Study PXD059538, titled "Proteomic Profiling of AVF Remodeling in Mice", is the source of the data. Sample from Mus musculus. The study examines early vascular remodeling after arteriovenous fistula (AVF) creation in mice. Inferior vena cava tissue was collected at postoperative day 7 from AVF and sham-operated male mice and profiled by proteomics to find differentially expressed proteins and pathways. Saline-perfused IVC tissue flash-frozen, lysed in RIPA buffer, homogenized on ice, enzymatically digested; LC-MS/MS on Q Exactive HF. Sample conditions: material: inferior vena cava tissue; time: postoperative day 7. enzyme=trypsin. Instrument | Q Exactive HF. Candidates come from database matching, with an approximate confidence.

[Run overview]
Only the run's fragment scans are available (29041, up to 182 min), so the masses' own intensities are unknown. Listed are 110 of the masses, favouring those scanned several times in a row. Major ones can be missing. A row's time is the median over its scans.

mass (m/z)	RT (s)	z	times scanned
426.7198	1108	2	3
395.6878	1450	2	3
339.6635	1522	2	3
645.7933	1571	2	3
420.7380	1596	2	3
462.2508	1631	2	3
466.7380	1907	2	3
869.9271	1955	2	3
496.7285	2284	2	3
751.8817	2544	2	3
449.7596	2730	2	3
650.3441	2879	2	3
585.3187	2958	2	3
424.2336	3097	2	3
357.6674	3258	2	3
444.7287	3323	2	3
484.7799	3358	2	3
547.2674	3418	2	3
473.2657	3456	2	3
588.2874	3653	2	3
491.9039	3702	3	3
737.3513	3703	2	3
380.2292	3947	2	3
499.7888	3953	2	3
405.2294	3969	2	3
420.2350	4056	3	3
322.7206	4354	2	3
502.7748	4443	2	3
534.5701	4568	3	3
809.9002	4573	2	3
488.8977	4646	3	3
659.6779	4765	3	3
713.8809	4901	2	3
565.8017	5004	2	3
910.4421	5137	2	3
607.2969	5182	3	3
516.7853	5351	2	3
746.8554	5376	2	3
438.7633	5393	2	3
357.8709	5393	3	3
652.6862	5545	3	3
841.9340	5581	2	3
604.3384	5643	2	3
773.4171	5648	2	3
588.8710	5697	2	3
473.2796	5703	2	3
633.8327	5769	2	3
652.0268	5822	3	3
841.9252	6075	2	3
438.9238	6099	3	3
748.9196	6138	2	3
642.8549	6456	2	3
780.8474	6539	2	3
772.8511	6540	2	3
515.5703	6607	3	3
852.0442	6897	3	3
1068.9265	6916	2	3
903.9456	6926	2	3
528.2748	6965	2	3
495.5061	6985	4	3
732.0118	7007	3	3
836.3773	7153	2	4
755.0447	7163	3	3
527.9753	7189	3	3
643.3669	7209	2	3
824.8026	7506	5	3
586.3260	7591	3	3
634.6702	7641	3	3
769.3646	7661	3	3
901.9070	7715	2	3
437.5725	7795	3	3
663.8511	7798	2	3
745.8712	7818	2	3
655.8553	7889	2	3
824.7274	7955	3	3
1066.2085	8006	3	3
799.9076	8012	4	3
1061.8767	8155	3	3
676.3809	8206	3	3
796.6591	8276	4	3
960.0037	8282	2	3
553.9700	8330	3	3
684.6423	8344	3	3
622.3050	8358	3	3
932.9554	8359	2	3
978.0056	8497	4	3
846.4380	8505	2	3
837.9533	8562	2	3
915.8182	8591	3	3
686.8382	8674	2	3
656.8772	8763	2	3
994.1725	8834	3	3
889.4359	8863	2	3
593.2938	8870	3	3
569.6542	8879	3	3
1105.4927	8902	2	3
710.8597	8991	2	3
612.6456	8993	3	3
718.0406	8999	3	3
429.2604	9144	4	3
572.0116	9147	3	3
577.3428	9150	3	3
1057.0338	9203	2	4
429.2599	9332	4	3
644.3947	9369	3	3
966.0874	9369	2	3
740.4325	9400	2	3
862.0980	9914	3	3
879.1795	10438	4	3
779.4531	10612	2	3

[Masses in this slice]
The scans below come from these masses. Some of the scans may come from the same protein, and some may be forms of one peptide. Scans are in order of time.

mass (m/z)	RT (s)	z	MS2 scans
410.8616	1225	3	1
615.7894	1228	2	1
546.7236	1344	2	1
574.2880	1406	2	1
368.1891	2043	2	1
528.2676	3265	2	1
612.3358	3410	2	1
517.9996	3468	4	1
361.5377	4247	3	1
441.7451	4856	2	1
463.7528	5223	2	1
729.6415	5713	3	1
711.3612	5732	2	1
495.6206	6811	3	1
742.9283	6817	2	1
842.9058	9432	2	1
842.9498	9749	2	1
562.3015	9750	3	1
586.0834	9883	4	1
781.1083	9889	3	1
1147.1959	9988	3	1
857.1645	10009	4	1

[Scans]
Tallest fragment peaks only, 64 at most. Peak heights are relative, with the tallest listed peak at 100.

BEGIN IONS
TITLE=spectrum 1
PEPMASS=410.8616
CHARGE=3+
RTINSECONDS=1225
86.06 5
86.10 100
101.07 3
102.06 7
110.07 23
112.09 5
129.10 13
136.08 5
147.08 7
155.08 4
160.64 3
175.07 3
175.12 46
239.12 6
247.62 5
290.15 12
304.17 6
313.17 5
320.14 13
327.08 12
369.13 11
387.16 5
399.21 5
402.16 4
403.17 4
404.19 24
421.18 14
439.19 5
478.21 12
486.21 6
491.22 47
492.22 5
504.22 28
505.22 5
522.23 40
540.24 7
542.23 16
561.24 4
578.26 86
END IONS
Putative IDs:
* EAHTTISSNDR [0.99]
Protein: Endoplasmic reticulum aminopeptidase 1 (Erap1, Q9EQH2)
Annotation:
175.12,y1
290.15,y2
404.19,y3
491.22,y4
578.26,y5
439.19,b4
540.24,b5
387.16,y3-NH3
320.14,b3-H2O
421.18,b4-H2O
522.23,b5-H2O
102.06,a1
147.08,int(SS-CO)
175.07,int(SS)
239.12,int(HT)
86.10,immonium L/I
110.07,immonium H
112.09,immonium R-NH3

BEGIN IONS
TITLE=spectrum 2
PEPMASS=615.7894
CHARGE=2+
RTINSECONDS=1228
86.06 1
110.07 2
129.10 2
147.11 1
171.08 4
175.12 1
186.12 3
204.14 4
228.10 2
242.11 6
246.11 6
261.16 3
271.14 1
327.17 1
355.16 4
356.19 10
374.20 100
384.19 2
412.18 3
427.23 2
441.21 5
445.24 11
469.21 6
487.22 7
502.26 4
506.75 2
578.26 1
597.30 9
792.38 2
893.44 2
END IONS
Putative IDs:
* EAHTTISSNDR [0.90]
Protein: Endoplasmic reticulum aminopeptidase 1 (Erap1, Q9EQH2)
Annotation:
175.12,y1
578.26,y5
792.38,y7
893.44,y8
327.17,b6(2+)
506.75,y9-H2O(2+)
110.07,immonium H

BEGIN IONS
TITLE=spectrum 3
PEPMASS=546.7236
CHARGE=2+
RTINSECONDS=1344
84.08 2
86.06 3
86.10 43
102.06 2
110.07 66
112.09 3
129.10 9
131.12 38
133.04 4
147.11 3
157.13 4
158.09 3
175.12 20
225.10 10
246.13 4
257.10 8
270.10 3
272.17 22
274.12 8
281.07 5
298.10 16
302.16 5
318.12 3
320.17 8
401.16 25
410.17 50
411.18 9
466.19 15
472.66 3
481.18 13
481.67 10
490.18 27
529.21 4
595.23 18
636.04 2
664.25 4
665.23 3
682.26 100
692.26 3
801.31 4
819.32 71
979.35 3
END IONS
Putative IDs:
* LC(+57.02)HSEMC(+57.02)R [0.99]
Protein: Complement C3 (C3, P01027)
Annotation:
175.12,y1
466.19,y3
595.23,y4
682.26,y5
819.32,y6
410.17,y6(2+)
979.35,y7
490.18,y7(2+)
274.12,b2
411.18,b3
158.09,y1-NH3
318.12,y2-NH3
664.25,y5-H2O
665.23,y5-NH3
801.31,y6-H2O
401.16,y6-H2O(2+)
481.18,y7-H2O(2+)
481.67,y7-NH3(2+)
246.13,a2
225.10,int(HS)
270.10,int(C(+57.02)H-CO)
298.10,int(C(+57.02)H)
86.10,immonium L/I
102.06,immonium E
110.07,immonium H
112.09,immonium R-NH3
133.04,immonium C(cam)

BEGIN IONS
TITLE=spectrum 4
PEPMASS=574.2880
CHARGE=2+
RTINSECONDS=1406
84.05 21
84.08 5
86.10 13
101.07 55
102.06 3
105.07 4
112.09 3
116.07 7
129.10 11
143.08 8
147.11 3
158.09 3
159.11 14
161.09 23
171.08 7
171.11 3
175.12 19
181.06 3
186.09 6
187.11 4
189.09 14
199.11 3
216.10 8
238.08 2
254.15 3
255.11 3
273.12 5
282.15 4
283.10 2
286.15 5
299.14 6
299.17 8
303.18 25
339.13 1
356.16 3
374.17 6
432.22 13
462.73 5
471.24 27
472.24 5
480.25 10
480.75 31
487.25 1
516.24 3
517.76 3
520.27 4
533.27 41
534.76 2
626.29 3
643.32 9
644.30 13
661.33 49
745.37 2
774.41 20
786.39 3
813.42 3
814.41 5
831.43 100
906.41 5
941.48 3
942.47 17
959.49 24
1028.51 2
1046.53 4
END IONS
Putative IDs:
* TSQGLQTEQR [0.99]
Protein: Complement C3 (C3, P01027)
Annotation:
175.12,y1
303.18,y2
432.22,y3
533.27,y4
661.33,y5
774.41,y6
831.43,y7
959.49,y8
480.25,y8(2+)
1046.53,y9
189.09,b2
374.17,b4
487.25,b5
158.09,y1-NH3
286.15,y2-NH3
516.24,y4-NH3
643.32,y5-H2O
644.30,y5-NH3
813.42,y7-H2O
814.41,y7-NH3
941.48,y8-H2O
942.47,y8-NH3
471.24,y8-H2O(2+)
1028.51,y9-H2O
171.08,b2-H2O
299.14,b3-H2O
356.16,b4-H2O
161.09,a2
171.11,int(GL)
186.09,int(QG)
216.10,int(SQ)
255.11,int(SQG-H2O)
273.12,int(SQG)
299.17,int(QGL)
472.24,int(LQTE)
84.05,immonium E-H2O
86.10,immonium L/I
101.07,immonium Q
102.06,immonium E
112.09,immonium R-NH3

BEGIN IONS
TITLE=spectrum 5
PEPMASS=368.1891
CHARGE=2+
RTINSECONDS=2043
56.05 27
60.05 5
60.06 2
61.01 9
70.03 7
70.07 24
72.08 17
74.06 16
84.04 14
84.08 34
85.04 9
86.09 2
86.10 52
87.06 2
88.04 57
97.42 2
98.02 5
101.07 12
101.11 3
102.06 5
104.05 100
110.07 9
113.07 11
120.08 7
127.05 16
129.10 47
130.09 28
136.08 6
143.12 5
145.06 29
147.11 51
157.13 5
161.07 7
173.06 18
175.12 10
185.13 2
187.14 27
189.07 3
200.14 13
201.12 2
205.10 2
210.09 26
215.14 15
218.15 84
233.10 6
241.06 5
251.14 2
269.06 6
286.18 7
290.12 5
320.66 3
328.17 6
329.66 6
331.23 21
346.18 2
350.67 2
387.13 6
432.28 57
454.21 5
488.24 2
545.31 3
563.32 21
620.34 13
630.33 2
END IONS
Putative IDs:
* DGMTIAK [0.99]
Protein: Aldehyde dehydrogenase, mitochondrial (Aldh2, P47738)
Annotation:
147.11,y1
218.15,y2
331.23,y3
432.28,y4
563.32,y5
620.34,y6
173.06,b2
129.10,y1-H2O
130.09,y1-NH3
200.14,y2-H2O
201.12,y2-NH3
545.31,y5-H2O
387.13,b4-H2O
88.04,a1
145.06,a2
157.13,int(IA-CO)
161.07,int(GM-CO)
185.13,int(IA)
187.14,int(TI-CO)
189.07,int(GM)
205.10,int(MT-CO)
215.14,int(TI)
233.10,int(MT)
286.18,int(TIA)
290.12,int(GMT)
328.17,int(MTI-H2O)
346.18,int(MTI)
74.06,immonium T
84.08,immonium K-NH3
86.10,immonium L/I
101.11,immonium K
104.05,immonium M

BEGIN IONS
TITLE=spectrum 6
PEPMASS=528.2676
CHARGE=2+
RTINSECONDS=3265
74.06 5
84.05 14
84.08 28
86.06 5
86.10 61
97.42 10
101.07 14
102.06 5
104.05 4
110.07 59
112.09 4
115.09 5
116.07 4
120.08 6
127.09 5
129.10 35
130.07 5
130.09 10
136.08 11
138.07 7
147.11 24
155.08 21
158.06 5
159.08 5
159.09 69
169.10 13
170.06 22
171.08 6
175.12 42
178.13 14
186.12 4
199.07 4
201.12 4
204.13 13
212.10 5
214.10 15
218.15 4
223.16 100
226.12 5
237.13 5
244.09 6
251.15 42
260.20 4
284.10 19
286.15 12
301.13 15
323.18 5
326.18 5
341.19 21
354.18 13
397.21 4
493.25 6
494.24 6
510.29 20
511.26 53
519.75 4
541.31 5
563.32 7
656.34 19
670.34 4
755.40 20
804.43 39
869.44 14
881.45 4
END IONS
Putative IDs:
* WNVDSIHGK [0.99]
Protein: Beta-parvin (Parvb, Q9ES46)
Annotation:
147.11,y1
204.13,y2
341.19,y3
541.31,y5
656.34,y6
755.40,y7
869.44,y8
301.13,b2
129.10,y1-H2O
130.09,y1-NH3
186.12,y2-H2O
323.18,y3-H2O
284.10,b2-NH3
519.75,p-NH3(2+)
84.08,immonium K-NH3
86.10,immonium L/I
110.07,immonium H
159.09,immonium W

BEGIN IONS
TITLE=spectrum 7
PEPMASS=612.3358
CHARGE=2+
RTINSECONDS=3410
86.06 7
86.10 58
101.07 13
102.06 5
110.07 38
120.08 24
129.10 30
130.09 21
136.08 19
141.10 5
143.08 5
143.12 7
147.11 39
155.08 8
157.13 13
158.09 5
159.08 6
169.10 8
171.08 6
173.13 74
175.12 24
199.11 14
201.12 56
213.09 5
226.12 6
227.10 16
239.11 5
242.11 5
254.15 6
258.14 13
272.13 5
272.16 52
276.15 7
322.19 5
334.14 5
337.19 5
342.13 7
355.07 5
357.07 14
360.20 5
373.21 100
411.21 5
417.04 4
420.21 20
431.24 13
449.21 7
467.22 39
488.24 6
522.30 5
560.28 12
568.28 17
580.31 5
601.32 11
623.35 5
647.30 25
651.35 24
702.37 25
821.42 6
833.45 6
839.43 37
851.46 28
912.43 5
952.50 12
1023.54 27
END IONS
Putative IDs:
* TVAIHTLDPEK [0.99]
Protein: Complement C3 (C3, P01027)
Annotation:
147.11,y1
276.15,y2
373.21,y3
488.24,y4
601.32,y5
702.37,y6
839.43,y7
420.21,y7(2+)
952.50,y8
1023.54,y9
201.12,b2
272.16,b3
522.30,b5
623.35,b6
851.46,b8
129.10,y1-H2O
130.09,y1-NH3
258.14,y2-H2O
821.42,y7-H2O
411.21,y7-H2O(2+)
254.15,b3-H2O
833.45,b8-H2O
173.13,a2
199.11,int(PE-CO)
213.09,int(DP)
227.10,int(PE)
239.11,int(HT)
322.19,int(AIH)
342.13,int(DPE)
467.22,int(HTLD)
86.10,immonium L/I
102.06,immonium E
110.07,immonium H

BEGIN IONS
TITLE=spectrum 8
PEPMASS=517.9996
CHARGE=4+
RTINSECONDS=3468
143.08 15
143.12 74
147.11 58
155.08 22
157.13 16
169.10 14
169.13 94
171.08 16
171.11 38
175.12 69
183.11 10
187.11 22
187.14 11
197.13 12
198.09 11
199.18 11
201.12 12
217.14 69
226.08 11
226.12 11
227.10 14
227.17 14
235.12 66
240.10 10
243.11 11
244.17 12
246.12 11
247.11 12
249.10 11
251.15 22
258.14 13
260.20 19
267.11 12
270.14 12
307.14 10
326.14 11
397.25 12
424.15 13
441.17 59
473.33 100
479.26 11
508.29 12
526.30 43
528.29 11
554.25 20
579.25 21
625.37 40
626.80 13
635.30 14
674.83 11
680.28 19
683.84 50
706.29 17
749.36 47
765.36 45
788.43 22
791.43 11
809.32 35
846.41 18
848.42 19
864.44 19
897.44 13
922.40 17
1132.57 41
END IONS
Putative IDs:
* IMQNTDPHSQEYVEHLK [0.99]
Protein: Eukaryotic translation initiation factor 3 subunit C (Eif3c, Q8R1B4)
Annotation:
147.11,y1
260.20,y2
397.25,y3
526.30,y4
625.37,y5
788.43,y6
1132.57,y9
683.84,y11(2+)
508.29,y4-H2O
626.80,y10-NH3(2+)
674.83,y11-H2O(2+)
217.14,a2
479.26,int(VEHL)
579.25,int(PHSQE)

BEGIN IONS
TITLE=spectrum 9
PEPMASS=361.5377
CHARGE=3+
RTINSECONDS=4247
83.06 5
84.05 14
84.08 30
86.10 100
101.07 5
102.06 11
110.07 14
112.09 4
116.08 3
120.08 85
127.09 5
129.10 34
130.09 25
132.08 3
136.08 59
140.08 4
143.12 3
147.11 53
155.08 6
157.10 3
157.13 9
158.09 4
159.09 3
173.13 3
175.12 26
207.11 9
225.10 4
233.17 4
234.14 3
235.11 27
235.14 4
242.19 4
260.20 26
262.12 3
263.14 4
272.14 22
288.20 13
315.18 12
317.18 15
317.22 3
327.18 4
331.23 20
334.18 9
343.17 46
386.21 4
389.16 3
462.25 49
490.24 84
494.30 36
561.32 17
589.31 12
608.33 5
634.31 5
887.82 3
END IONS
Putative IDs:
* RDAFVYAIK [0.99]
Protein: Transmembrane 9 superfamily member 3 (Tm9sf3, Q9ET30)
Annotation:
147.11,y1
260.20,y2
331.23,y3
494.30,y4
272.14,b2
343.17,b3
490.24,b4
589.31,b5
129.10,y1-H2O
130.09,y1-NH3
242.19,y2-H2O
315.18,a3
462.25,a4
561.32,a5
207.11,int(YA-CO)
235.11,int(YA)
235.14,int(VY-CO)
263.14,int(VY)
334.18,int(VYA)
84.08,immonium K-NH3
86.10,immonium L/I
112.09,immonium R-NH3
120.08,immonium F
136.08,immonium Y

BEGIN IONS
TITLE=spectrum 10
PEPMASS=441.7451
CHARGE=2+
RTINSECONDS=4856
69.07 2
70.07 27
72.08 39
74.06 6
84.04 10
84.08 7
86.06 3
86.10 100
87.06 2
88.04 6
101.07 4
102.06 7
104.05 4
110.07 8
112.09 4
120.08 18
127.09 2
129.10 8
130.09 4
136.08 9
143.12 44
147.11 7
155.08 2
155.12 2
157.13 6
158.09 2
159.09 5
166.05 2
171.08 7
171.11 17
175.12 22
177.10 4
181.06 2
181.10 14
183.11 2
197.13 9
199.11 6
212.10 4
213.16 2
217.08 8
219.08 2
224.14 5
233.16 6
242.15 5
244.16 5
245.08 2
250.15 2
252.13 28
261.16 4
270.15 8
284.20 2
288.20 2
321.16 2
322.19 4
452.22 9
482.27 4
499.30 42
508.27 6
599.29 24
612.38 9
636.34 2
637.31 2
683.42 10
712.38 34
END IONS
Putative IDs: none found

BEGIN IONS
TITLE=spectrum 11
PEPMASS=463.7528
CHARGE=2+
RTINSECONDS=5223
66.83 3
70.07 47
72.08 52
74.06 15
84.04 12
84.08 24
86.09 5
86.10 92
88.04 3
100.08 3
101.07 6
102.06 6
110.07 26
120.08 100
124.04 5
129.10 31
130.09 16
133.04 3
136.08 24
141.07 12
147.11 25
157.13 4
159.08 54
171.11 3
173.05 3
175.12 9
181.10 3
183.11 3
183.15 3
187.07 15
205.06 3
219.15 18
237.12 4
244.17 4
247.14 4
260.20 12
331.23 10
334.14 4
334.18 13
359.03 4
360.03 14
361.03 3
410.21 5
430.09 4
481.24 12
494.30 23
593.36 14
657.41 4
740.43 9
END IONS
Compared with scan 9, the neutral mass is about 156.10 Da lighter. Shared peaks include scan 9's y1, y2, y3 and y4. Shifted by that mass: that scan's b3 to 187.07 (b2 here), b4 to 334.14 (b3 here).
Putative IDs:
* DAFVYAIK [0.99]
Protein: Transmembrane 9 superfamily member 3 (Tm9sf3, Q9ET30)
Annotation:
147.11,y1
260.20,y2
331.23,y3
494.30,y4
593.36,y5
740.43,y6
187.07,b2
334.14,b3
129.10,y1-H2O
130.09,y1-NH3
88.04,a1
159.08,a2
219.15,int(FV-CO)
247.14,int(FV)
334.18,int(VYA)
410.21,int(FVY)
481.24,int(AFVY)
72.08,immonium V
84.08,immonium K-NH3
86.10,immonium L/I
120.08,immonium F
136.08,immonium Y

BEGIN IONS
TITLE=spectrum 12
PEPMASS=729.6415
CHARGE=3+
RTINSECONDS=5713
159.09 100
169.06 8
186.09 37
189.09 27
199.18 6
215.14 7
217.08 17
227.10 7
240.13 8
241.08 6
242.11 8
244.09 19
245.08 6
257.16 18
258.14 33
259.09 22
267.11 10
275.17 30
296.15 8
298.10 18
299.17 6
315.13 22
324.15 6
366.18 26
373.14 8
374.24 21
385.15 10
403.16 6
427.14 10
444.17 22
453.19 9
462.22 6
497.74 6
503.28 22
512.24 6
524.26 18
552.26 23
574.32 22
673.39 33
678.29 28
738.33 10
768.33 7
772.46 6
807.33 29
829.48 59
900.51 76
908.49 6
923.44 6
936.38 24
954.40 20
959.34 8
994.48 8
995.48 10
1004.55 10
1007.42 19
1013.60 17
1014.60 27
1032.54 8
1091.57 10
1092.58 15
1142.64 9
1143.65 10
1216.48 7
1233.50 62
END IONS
Putative IDs:
* DTWVEHWPEAEEC(+57.02)QDQK [0.99]
Protein: Complement C3 (C3, P01027)
Annotation:
275.17,y2
678.29,y5
807.33,y6
936.38,y7
1007.42,y8
1233.50,y10
217.08,b2
403.16,b3
768.33,b6
954.40,b7
257.16,y2-H2O
258.14,y2-NH3
1216.48,y10-NH3
385.15,b3-H2O
189.09,a2
366.18,int(VEH)
453.19,int(EHW)
552.26,int(WVEH)
159.09,immonium W

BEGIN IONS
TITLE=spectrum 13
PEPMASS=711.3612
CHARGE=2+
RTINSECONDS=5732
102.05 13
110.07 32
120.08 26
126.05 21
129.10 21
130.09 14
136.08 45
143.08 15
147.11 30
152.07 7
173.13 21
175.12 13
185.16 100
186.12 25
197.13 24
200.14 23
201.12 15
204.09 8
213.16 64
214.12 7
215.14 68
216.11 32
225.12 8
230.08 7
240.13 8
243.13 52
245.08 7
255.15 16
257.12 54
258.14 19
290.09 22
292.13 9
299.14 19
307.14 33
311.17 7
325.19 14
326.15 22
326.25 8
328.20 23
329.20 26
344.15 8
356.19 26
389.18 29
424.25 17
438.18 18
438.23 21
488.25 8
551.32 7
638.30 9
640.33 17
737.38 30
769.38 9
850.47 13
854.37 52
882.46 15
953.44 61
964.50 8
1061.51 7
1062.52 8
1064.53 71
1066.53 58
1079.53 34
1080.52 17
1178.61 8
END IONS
Putative IDs:
* AANVLVSESLMC(+57.02)K [0.99]
Protein: Tyrosine-protein kinase Lyn (Lyn, P25911)
Annotation:
147.11,y1
307.14,y2
438.18,y3
638.30,y5
854.37,y7
953.44,y8
1066.53,y9
143.08,b2
257.12,b3
356.19,b4
129.10,y1-H2O
130.09,y1-NH3
551.32,b6-NH3
328.20,a4
102.05,immonium E

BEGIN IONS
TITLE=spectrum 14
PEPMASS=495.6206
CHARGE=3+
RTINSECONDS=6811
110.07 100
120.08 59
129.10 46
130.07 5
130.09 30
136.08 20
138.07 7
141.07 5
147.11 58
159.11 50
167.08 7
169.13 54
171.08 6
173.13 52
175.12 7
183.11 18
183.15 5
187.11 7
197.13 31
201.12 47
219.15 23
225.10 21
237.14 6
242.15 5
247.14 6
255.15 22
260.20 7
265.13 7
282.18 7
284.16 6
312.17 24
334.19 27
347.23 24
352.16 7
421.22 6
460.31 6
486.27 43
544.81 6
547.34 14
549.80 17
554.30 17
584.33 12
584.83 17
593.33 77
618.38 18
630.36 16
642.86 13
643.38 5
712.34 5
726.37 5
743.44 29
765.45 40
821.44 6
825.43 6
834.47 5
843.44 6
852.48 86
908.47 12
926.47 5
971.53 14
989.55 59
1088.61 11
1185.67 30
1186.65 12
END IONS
Putative IDs:
* ISVPVHSFASLSLK [0.99]
Protein: Peripherin (Prph, P15331)
Annotation:
147.11,y1
260.20,y2
347.23,y3
460.31,y4
547.34,y5
618.38,y6
765.45,y7
852.48,y8
989.55,y9
1088.61,y10
544.81,y10(2+)
1185.67,y11
593.33,y11(2+)
642.86,y12(2+)
201.12,b2
129.10,y1-H2O
130.09,y1-NH3
834.47,y8-H2O
971.53,y9-H2O
486.27,y9-H2O(2+)
584.33,y11-H2O(2+)
183.11,b2-H2O
282.18,b3-H2O
173.13,a2
159.11,int(SV-CO)
169.13,int(VP-CO)
187.11,int(SV)
197.13,int(VP)
225.10,int(HS)
237.14,int(VH)
284.16,int(SVP)
334.19,int(PVH)
421.22,int(PVHS)
110.07,immonium H
120.08,immonium F
584.83,y11-H2O(2+)+i

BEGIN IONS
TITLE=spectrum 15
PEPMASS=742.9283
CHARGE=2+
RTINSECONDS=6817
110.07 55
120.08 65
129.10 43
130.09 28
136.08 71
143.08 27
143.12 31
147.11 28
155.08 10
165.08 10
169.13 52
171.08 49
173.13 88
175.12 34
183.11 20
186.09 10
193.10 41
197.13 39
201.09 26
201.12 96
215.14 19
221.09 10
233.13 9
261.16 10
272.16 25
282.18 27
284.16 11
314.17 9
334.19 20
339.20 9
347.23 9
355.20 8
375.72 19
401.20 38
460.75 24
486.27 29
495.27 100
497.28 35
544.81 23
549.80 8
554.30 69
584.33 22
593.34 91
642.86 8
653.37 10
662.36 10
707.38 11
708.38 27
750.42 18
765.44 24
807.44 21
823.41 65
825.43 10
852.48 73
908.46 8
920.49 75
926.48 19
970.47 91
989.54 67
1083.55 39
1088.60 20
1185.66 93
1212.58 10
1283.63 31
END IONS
The same neutral mass as scan 14, at another charge and at about the same time. Shared peaks include scan 14's y7, y8, y9, y10, y10(2+), y11, y11(2+) and y12(2+).
Putative IDs:
* ISVPVHSFASLSLK [0.99]
Protein: Peripherin (Prph, P15331)
Annotation:
147.11,y1
347.23,y3
765.44,y7
852.48,y8
989.54,y9
495.27,y9(2+)
1088.60,y10
544.81,y10(2+)
1185.66,y11
593.34,y11(2+)
642.86,y12(2+)
201.12,b2
129.10,y1-H2O
130.09,y1-NH3
486.27,y9-H2O(2+)
584.33,y11-H2O(2+)
183.11,b2-H2O
282.18,b3-H2O
920.49,b9-H2O
460.75,b9-H2O(2+)
173.13,a2
169.13,int(VP-CO)
197.13,int(VP)
272.16,int(ASL)
284.16,int(SVP)
334.19,int(PVH)
110.07,immonium H
120.08,immonium F

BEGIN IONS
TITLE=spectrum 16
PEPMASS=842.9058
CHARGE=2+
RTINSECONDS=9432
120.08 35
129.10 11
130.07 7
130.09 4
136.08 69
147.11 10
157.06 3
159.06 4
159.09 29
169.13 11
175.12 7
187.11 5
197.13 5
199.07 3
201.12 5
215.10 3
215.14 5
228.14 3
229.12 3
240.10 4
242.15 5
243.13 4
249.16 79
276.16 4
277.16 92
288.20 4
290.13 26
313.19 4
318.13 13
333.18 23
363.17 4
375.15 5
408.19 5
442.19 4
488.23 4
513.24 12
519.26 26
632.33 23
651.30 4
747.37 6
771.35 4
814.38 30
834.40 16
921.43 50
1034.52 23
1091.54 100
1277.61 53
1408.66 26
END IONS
Putative IDs:
* YLMWGLSSDLWGEK [0.99]
Protein: Complement C3 (C3, P01027)
Annotation:
147.11,y1
276.16,y2
333.18,y3
519.26,y4
747.37,y6
834.40,y7
921.43,y8
1034.52,y9
1091.54,y10
1277.61,y11
1408.66,y12
277.16,b2
408.19,b3
651.30,b5
129.10,y1-H2O
130.09,y1-NH3
249.16,a2
201.12,int(LS)
229.12,int(DL)
290.13,int(MW-CO)
318.13,int(MW)
375.15,int(MWG)
488.23,int(LMWG)
136.08,immonium Y
159.09,immonium W

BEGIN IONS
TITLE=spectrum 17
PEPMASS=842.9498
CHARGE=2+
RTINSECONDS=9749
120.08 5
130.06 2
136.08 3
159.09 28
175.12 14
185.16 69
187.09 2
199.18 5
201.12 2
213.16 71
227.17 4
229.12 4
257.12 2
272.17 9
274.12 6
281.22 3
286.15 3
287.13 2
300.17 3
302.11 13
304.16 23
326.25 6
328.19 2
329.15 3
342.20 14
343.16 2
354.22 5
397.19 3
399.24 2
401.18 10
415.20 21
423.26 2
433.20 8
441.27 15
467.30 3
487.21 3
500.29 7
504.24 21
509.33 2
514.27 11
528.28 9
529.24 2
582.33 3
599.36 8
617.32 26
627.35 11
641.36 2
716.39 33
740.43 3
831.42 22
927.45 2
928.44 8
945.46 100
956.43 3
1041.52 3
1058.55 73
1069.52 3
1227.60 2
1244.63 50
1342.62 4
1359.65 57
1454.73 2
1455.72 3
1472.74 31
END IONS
Putative IDs:
* VLLDWINDVLAEER [0.99]
Protein: Beta-parvin (Parvb, Q9ES46)
Annotation:
175.12,y1
304.16,y2
433.20,y3
504.24,y4
617.32,y5
716.39,y6
831.42,y7
945.46,y8
1058.55,y9
1244.63,y10
1359.65,y11
1472.74,y12
213.16,b2
326.25,b3
441.27,b4
627.35,b5
740.43,b6
286.15,y2-H2O
287.13,y2-NH3
415.20,y3-H2O
487.21,y4-NH3
927.45,y8-H2O
928.44,y8-NH3
1041.52,y9-NH3
1227.60,y10-NH3
1342.62,y11-NH3
1454.73,y12-H2O
1455.72,y12-NH3
423.26,b4-H2O
185.16,a2
599.36,a5
199.18,int(LL-CO)
201.12,int(LD-CO)
227.17,int(LL)
229.12,int(LD)
272.17,int(WI-CO)
274.12,int(DW-CO)
300.17,int(WI)
302.11,int(DW)
328.19,int(DVL)
329.15,int(NDV)
342.20,int(LLD)
343.16,int(IND)
528.28,int(LLDW)
529.24,int(DWIN)
159.09,immonium W

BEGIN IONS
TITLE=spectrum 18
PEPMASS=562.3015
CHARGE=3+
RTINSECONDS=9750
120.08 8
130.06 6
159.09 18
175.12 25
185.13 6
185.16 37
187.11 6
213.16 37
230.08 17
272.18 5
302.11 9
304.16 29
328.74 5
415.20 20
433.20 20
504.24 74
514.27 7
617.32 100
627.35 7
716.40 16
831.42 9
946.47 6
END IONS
The same neutral mass as scan 17, in a different charge state and at about the same time. The peaks in common include scan 17's b5, y1, y2, y3, y4, y5, y6 and y7.
Putative IDs:
* VLLDWINDVLAEER [0.99]
Protein: Beta-parvin (Parvb, Q9ES46)
Annotation:
175.12,y1
304.16,y2
433.20,y3
504.24,y4
617.32,y5
716.40,y6
831.42,y7
213.16,b2
627.35,b5
415.20,y3-H2O
185.16,a2
185.13,int(LA)
230.08,int(ND)
302.11,int(DW)
159.09,immonium W

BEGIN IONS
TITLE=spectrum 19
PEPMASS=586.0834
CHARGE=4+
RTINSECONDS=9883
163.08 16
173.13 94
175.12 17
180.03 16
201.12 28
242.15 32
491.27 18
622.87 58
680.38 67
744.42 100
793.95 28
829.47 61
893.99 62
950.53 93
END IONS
Putative IDs:
* LQTVLEAVQDLLRPHGWPLR [0.90]
Protein: Beta-parvin (Parvb, Q9ES46)
Annotation:
175.12,y1
622.87,y10(2+)
680.38,y11(2+)
744.42,y12(2+)
793.95,y13(2+)
829.47,y14(2+)
893.99,y15(2+)
950.53,y16(2+)
242.15,b2
173.13,int(TV-CO)
201.12,int(TV)

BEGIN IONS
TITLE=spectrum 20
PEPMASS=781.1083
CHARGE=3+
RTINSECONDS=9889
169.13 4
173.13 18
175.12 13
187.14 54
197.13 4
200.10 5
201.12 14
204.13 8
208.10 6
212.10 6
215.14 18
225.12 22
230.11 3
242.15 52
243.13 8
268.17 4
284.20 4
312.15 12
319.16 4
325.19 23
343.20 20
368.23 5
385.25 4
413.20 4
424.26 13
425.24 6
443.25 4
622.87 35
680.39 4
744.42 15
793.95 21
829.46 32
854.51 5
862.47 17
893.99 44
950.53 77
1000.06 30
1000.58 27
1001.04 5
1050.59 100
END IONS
The same neutral mass as scan 19, in a different charge state and at about the same time. Shared peaks include scan 19's b2, y1, y10(2+), y11(2+), y12(2+), y13(2+), y15(2+) and y16(2+).
Putative IDs:
* LQTVLEAVQDLLRPHGWPLR [0.99]
Protein: Beta-parvin (Parvb, Q9ES46)
Annotation:
175.12,y1
385.25,y3
862.47,y7
622.87,y10(2+)
680.39,y11(2+)
744.42,y12(2+)
793.95,y13(2+)
893.99,y15(2+)
950.53,y16(2+)
1000.06,y17(2+)
1050.59,y18(2+)
242.15,b2
343.20,b3
368.23,y3-NH3
225.12,b2-NH3
325.19,b3-H2O
424.26,b4-H2O
425.24,b4-NH3
173.13,int(TV-CO)
201.12,int(TV)
212.10,int(QT-H2O)
215.14,int(LE-CO)
230.11,int(QT)
243.13,int(LE)
443.25,int(TVLE)

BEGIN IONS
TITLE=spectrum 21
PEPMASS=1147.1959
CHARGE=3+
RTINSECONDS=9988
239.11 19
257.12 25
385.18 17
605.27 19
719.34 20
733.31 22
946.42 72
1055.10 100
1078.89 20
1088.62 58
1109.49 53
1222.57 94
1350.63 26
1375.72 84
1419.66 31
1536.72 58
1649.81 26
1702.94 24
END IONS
Putative IDs:
* AEERPTFDYLQSVLDDFYTATEGQYQQQP [0.90]
Protein: Tyrosine-protein kinase Lyn (Lyn, P25911)
Annotation:
946.42,b8
1109.49,b9
1222.57,b10
1350.63,b11
719.34,b12(2+)
1536.72,b13
1649.81,b14
1419.66,b12-H2O
257.12,int(QQ)
385.18,int(QQQ)

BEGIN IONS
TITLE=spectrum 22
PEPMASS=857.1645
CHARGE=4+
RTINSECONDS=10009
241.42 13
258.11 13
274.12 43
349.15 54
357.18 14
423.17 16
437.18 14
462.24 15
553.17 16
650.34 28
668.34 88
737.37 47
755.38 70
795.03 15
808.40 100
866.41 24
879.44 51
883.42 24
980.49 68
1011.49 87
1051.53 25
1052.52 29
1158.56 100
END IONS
Putative IDs:
* ANYLSQALQAGTVWINC(+57.02)YDVFGAQSPFGGYK [0.60]
* something else [0.40]
Protein: Aldehyde dehydrogenase, mitochondrial (Aldh2, P47738), if the peptide is right
Annotation:
668.34,y6
755.38,y7
883.42,y8
1011.49,y10
1158.56,y11
349.15,b3
462.24,b4
737.37,y7-H2O
866.41,y8-NH3
553.17,int(NC(+57.02)YD)
Probably mixed in: LC(+57.02)YVALDFEQEM(+15.99)ATAASSSSLEK (3+, m/z 856.06): b2 274.12, b3 437.18, y6 650.34, y8 808.40, y9 879.44, y10 980.49, y11 1051.53

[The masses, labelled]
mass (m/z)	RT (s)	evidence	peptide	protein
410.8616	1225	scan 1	EAHTTISSNDR	Erap1
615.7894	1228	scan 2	EAHTTISSNDR	Erap1
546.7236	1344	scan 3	LC(+57.02)HSEMC(+57.02)R	C3
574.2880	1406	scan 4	TSQGLQTEQR	C3
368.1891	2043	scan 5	DGMTIAK	Aldh2
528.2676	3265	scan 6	WNVDSIHGK	Parvb
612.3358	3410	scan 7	TVAIHTLDPEK	C3
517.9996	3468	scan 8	IMQNTDPHSQEYVEHLK	Eif3c
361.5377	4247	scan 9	RDAFVYAIK	Tm9sf3
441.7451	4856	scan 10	not assigned	-
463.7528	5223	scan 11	DAFVYAIK	Tm9sf3
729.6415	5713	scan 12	DTWVEHWPEAEEC(+57.02)QDQK	C3
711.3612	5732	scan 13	AANVLVSESLMC(+57.02)K	Lyn
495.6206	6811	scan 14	ISVPVHSFASLSLK	Prph
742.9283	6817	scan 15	ISVPVHSFASLSLK	Prph
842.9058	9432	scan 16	YLMWGLSSDLWGEK	C3
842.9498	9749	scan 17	VLLDWINDVLAEER	Parvb
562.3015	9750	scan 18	VLLDWINDVLAEER	Parvb
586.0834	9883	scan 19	LQTVLEAVQDLLRPHGWPLR	Parvb
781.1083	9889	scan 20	LQTVLEAVQDLLRPHGWPLR	Parvb
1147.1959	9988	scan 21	AEERPTFDYLQSVLDDFYTATEGQYQQQP	Lyn
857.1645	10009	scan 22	ANYLSQALQAGTVWINC(+57.02)YDVFGAQSPFGGYK (uncertain)	Aldh2, if the peptide is right

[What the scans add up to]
- Scans 3, 4, 7, 12 and 16: 5 peptides of Complement C3 (C3, P01027). These scans cover residues 647-656, 941-951, 1505-1512, 1602-1615 and 1625-1641 of its 1663 residues.
- Scans 6, 17, 18, 19 and 20: 3 peptides of Beta-parvin (Parvb, Q9ES46). These scans cover residues 93-106 and 150-178 of its 365 residues.
- Scans 9 and 11: 2 peptides of Transmembrane 9 superfamily member 3 (Tm9sf3, Q9ET30). These scans cover residues 115-123 of its 587 residues.
- Scans 13 and 21: 2 peptides of Tyrosine-protein kinase Lyn (Lyn, P25911). These scans cover residues 370-382 and 484-512 of its 512 residues.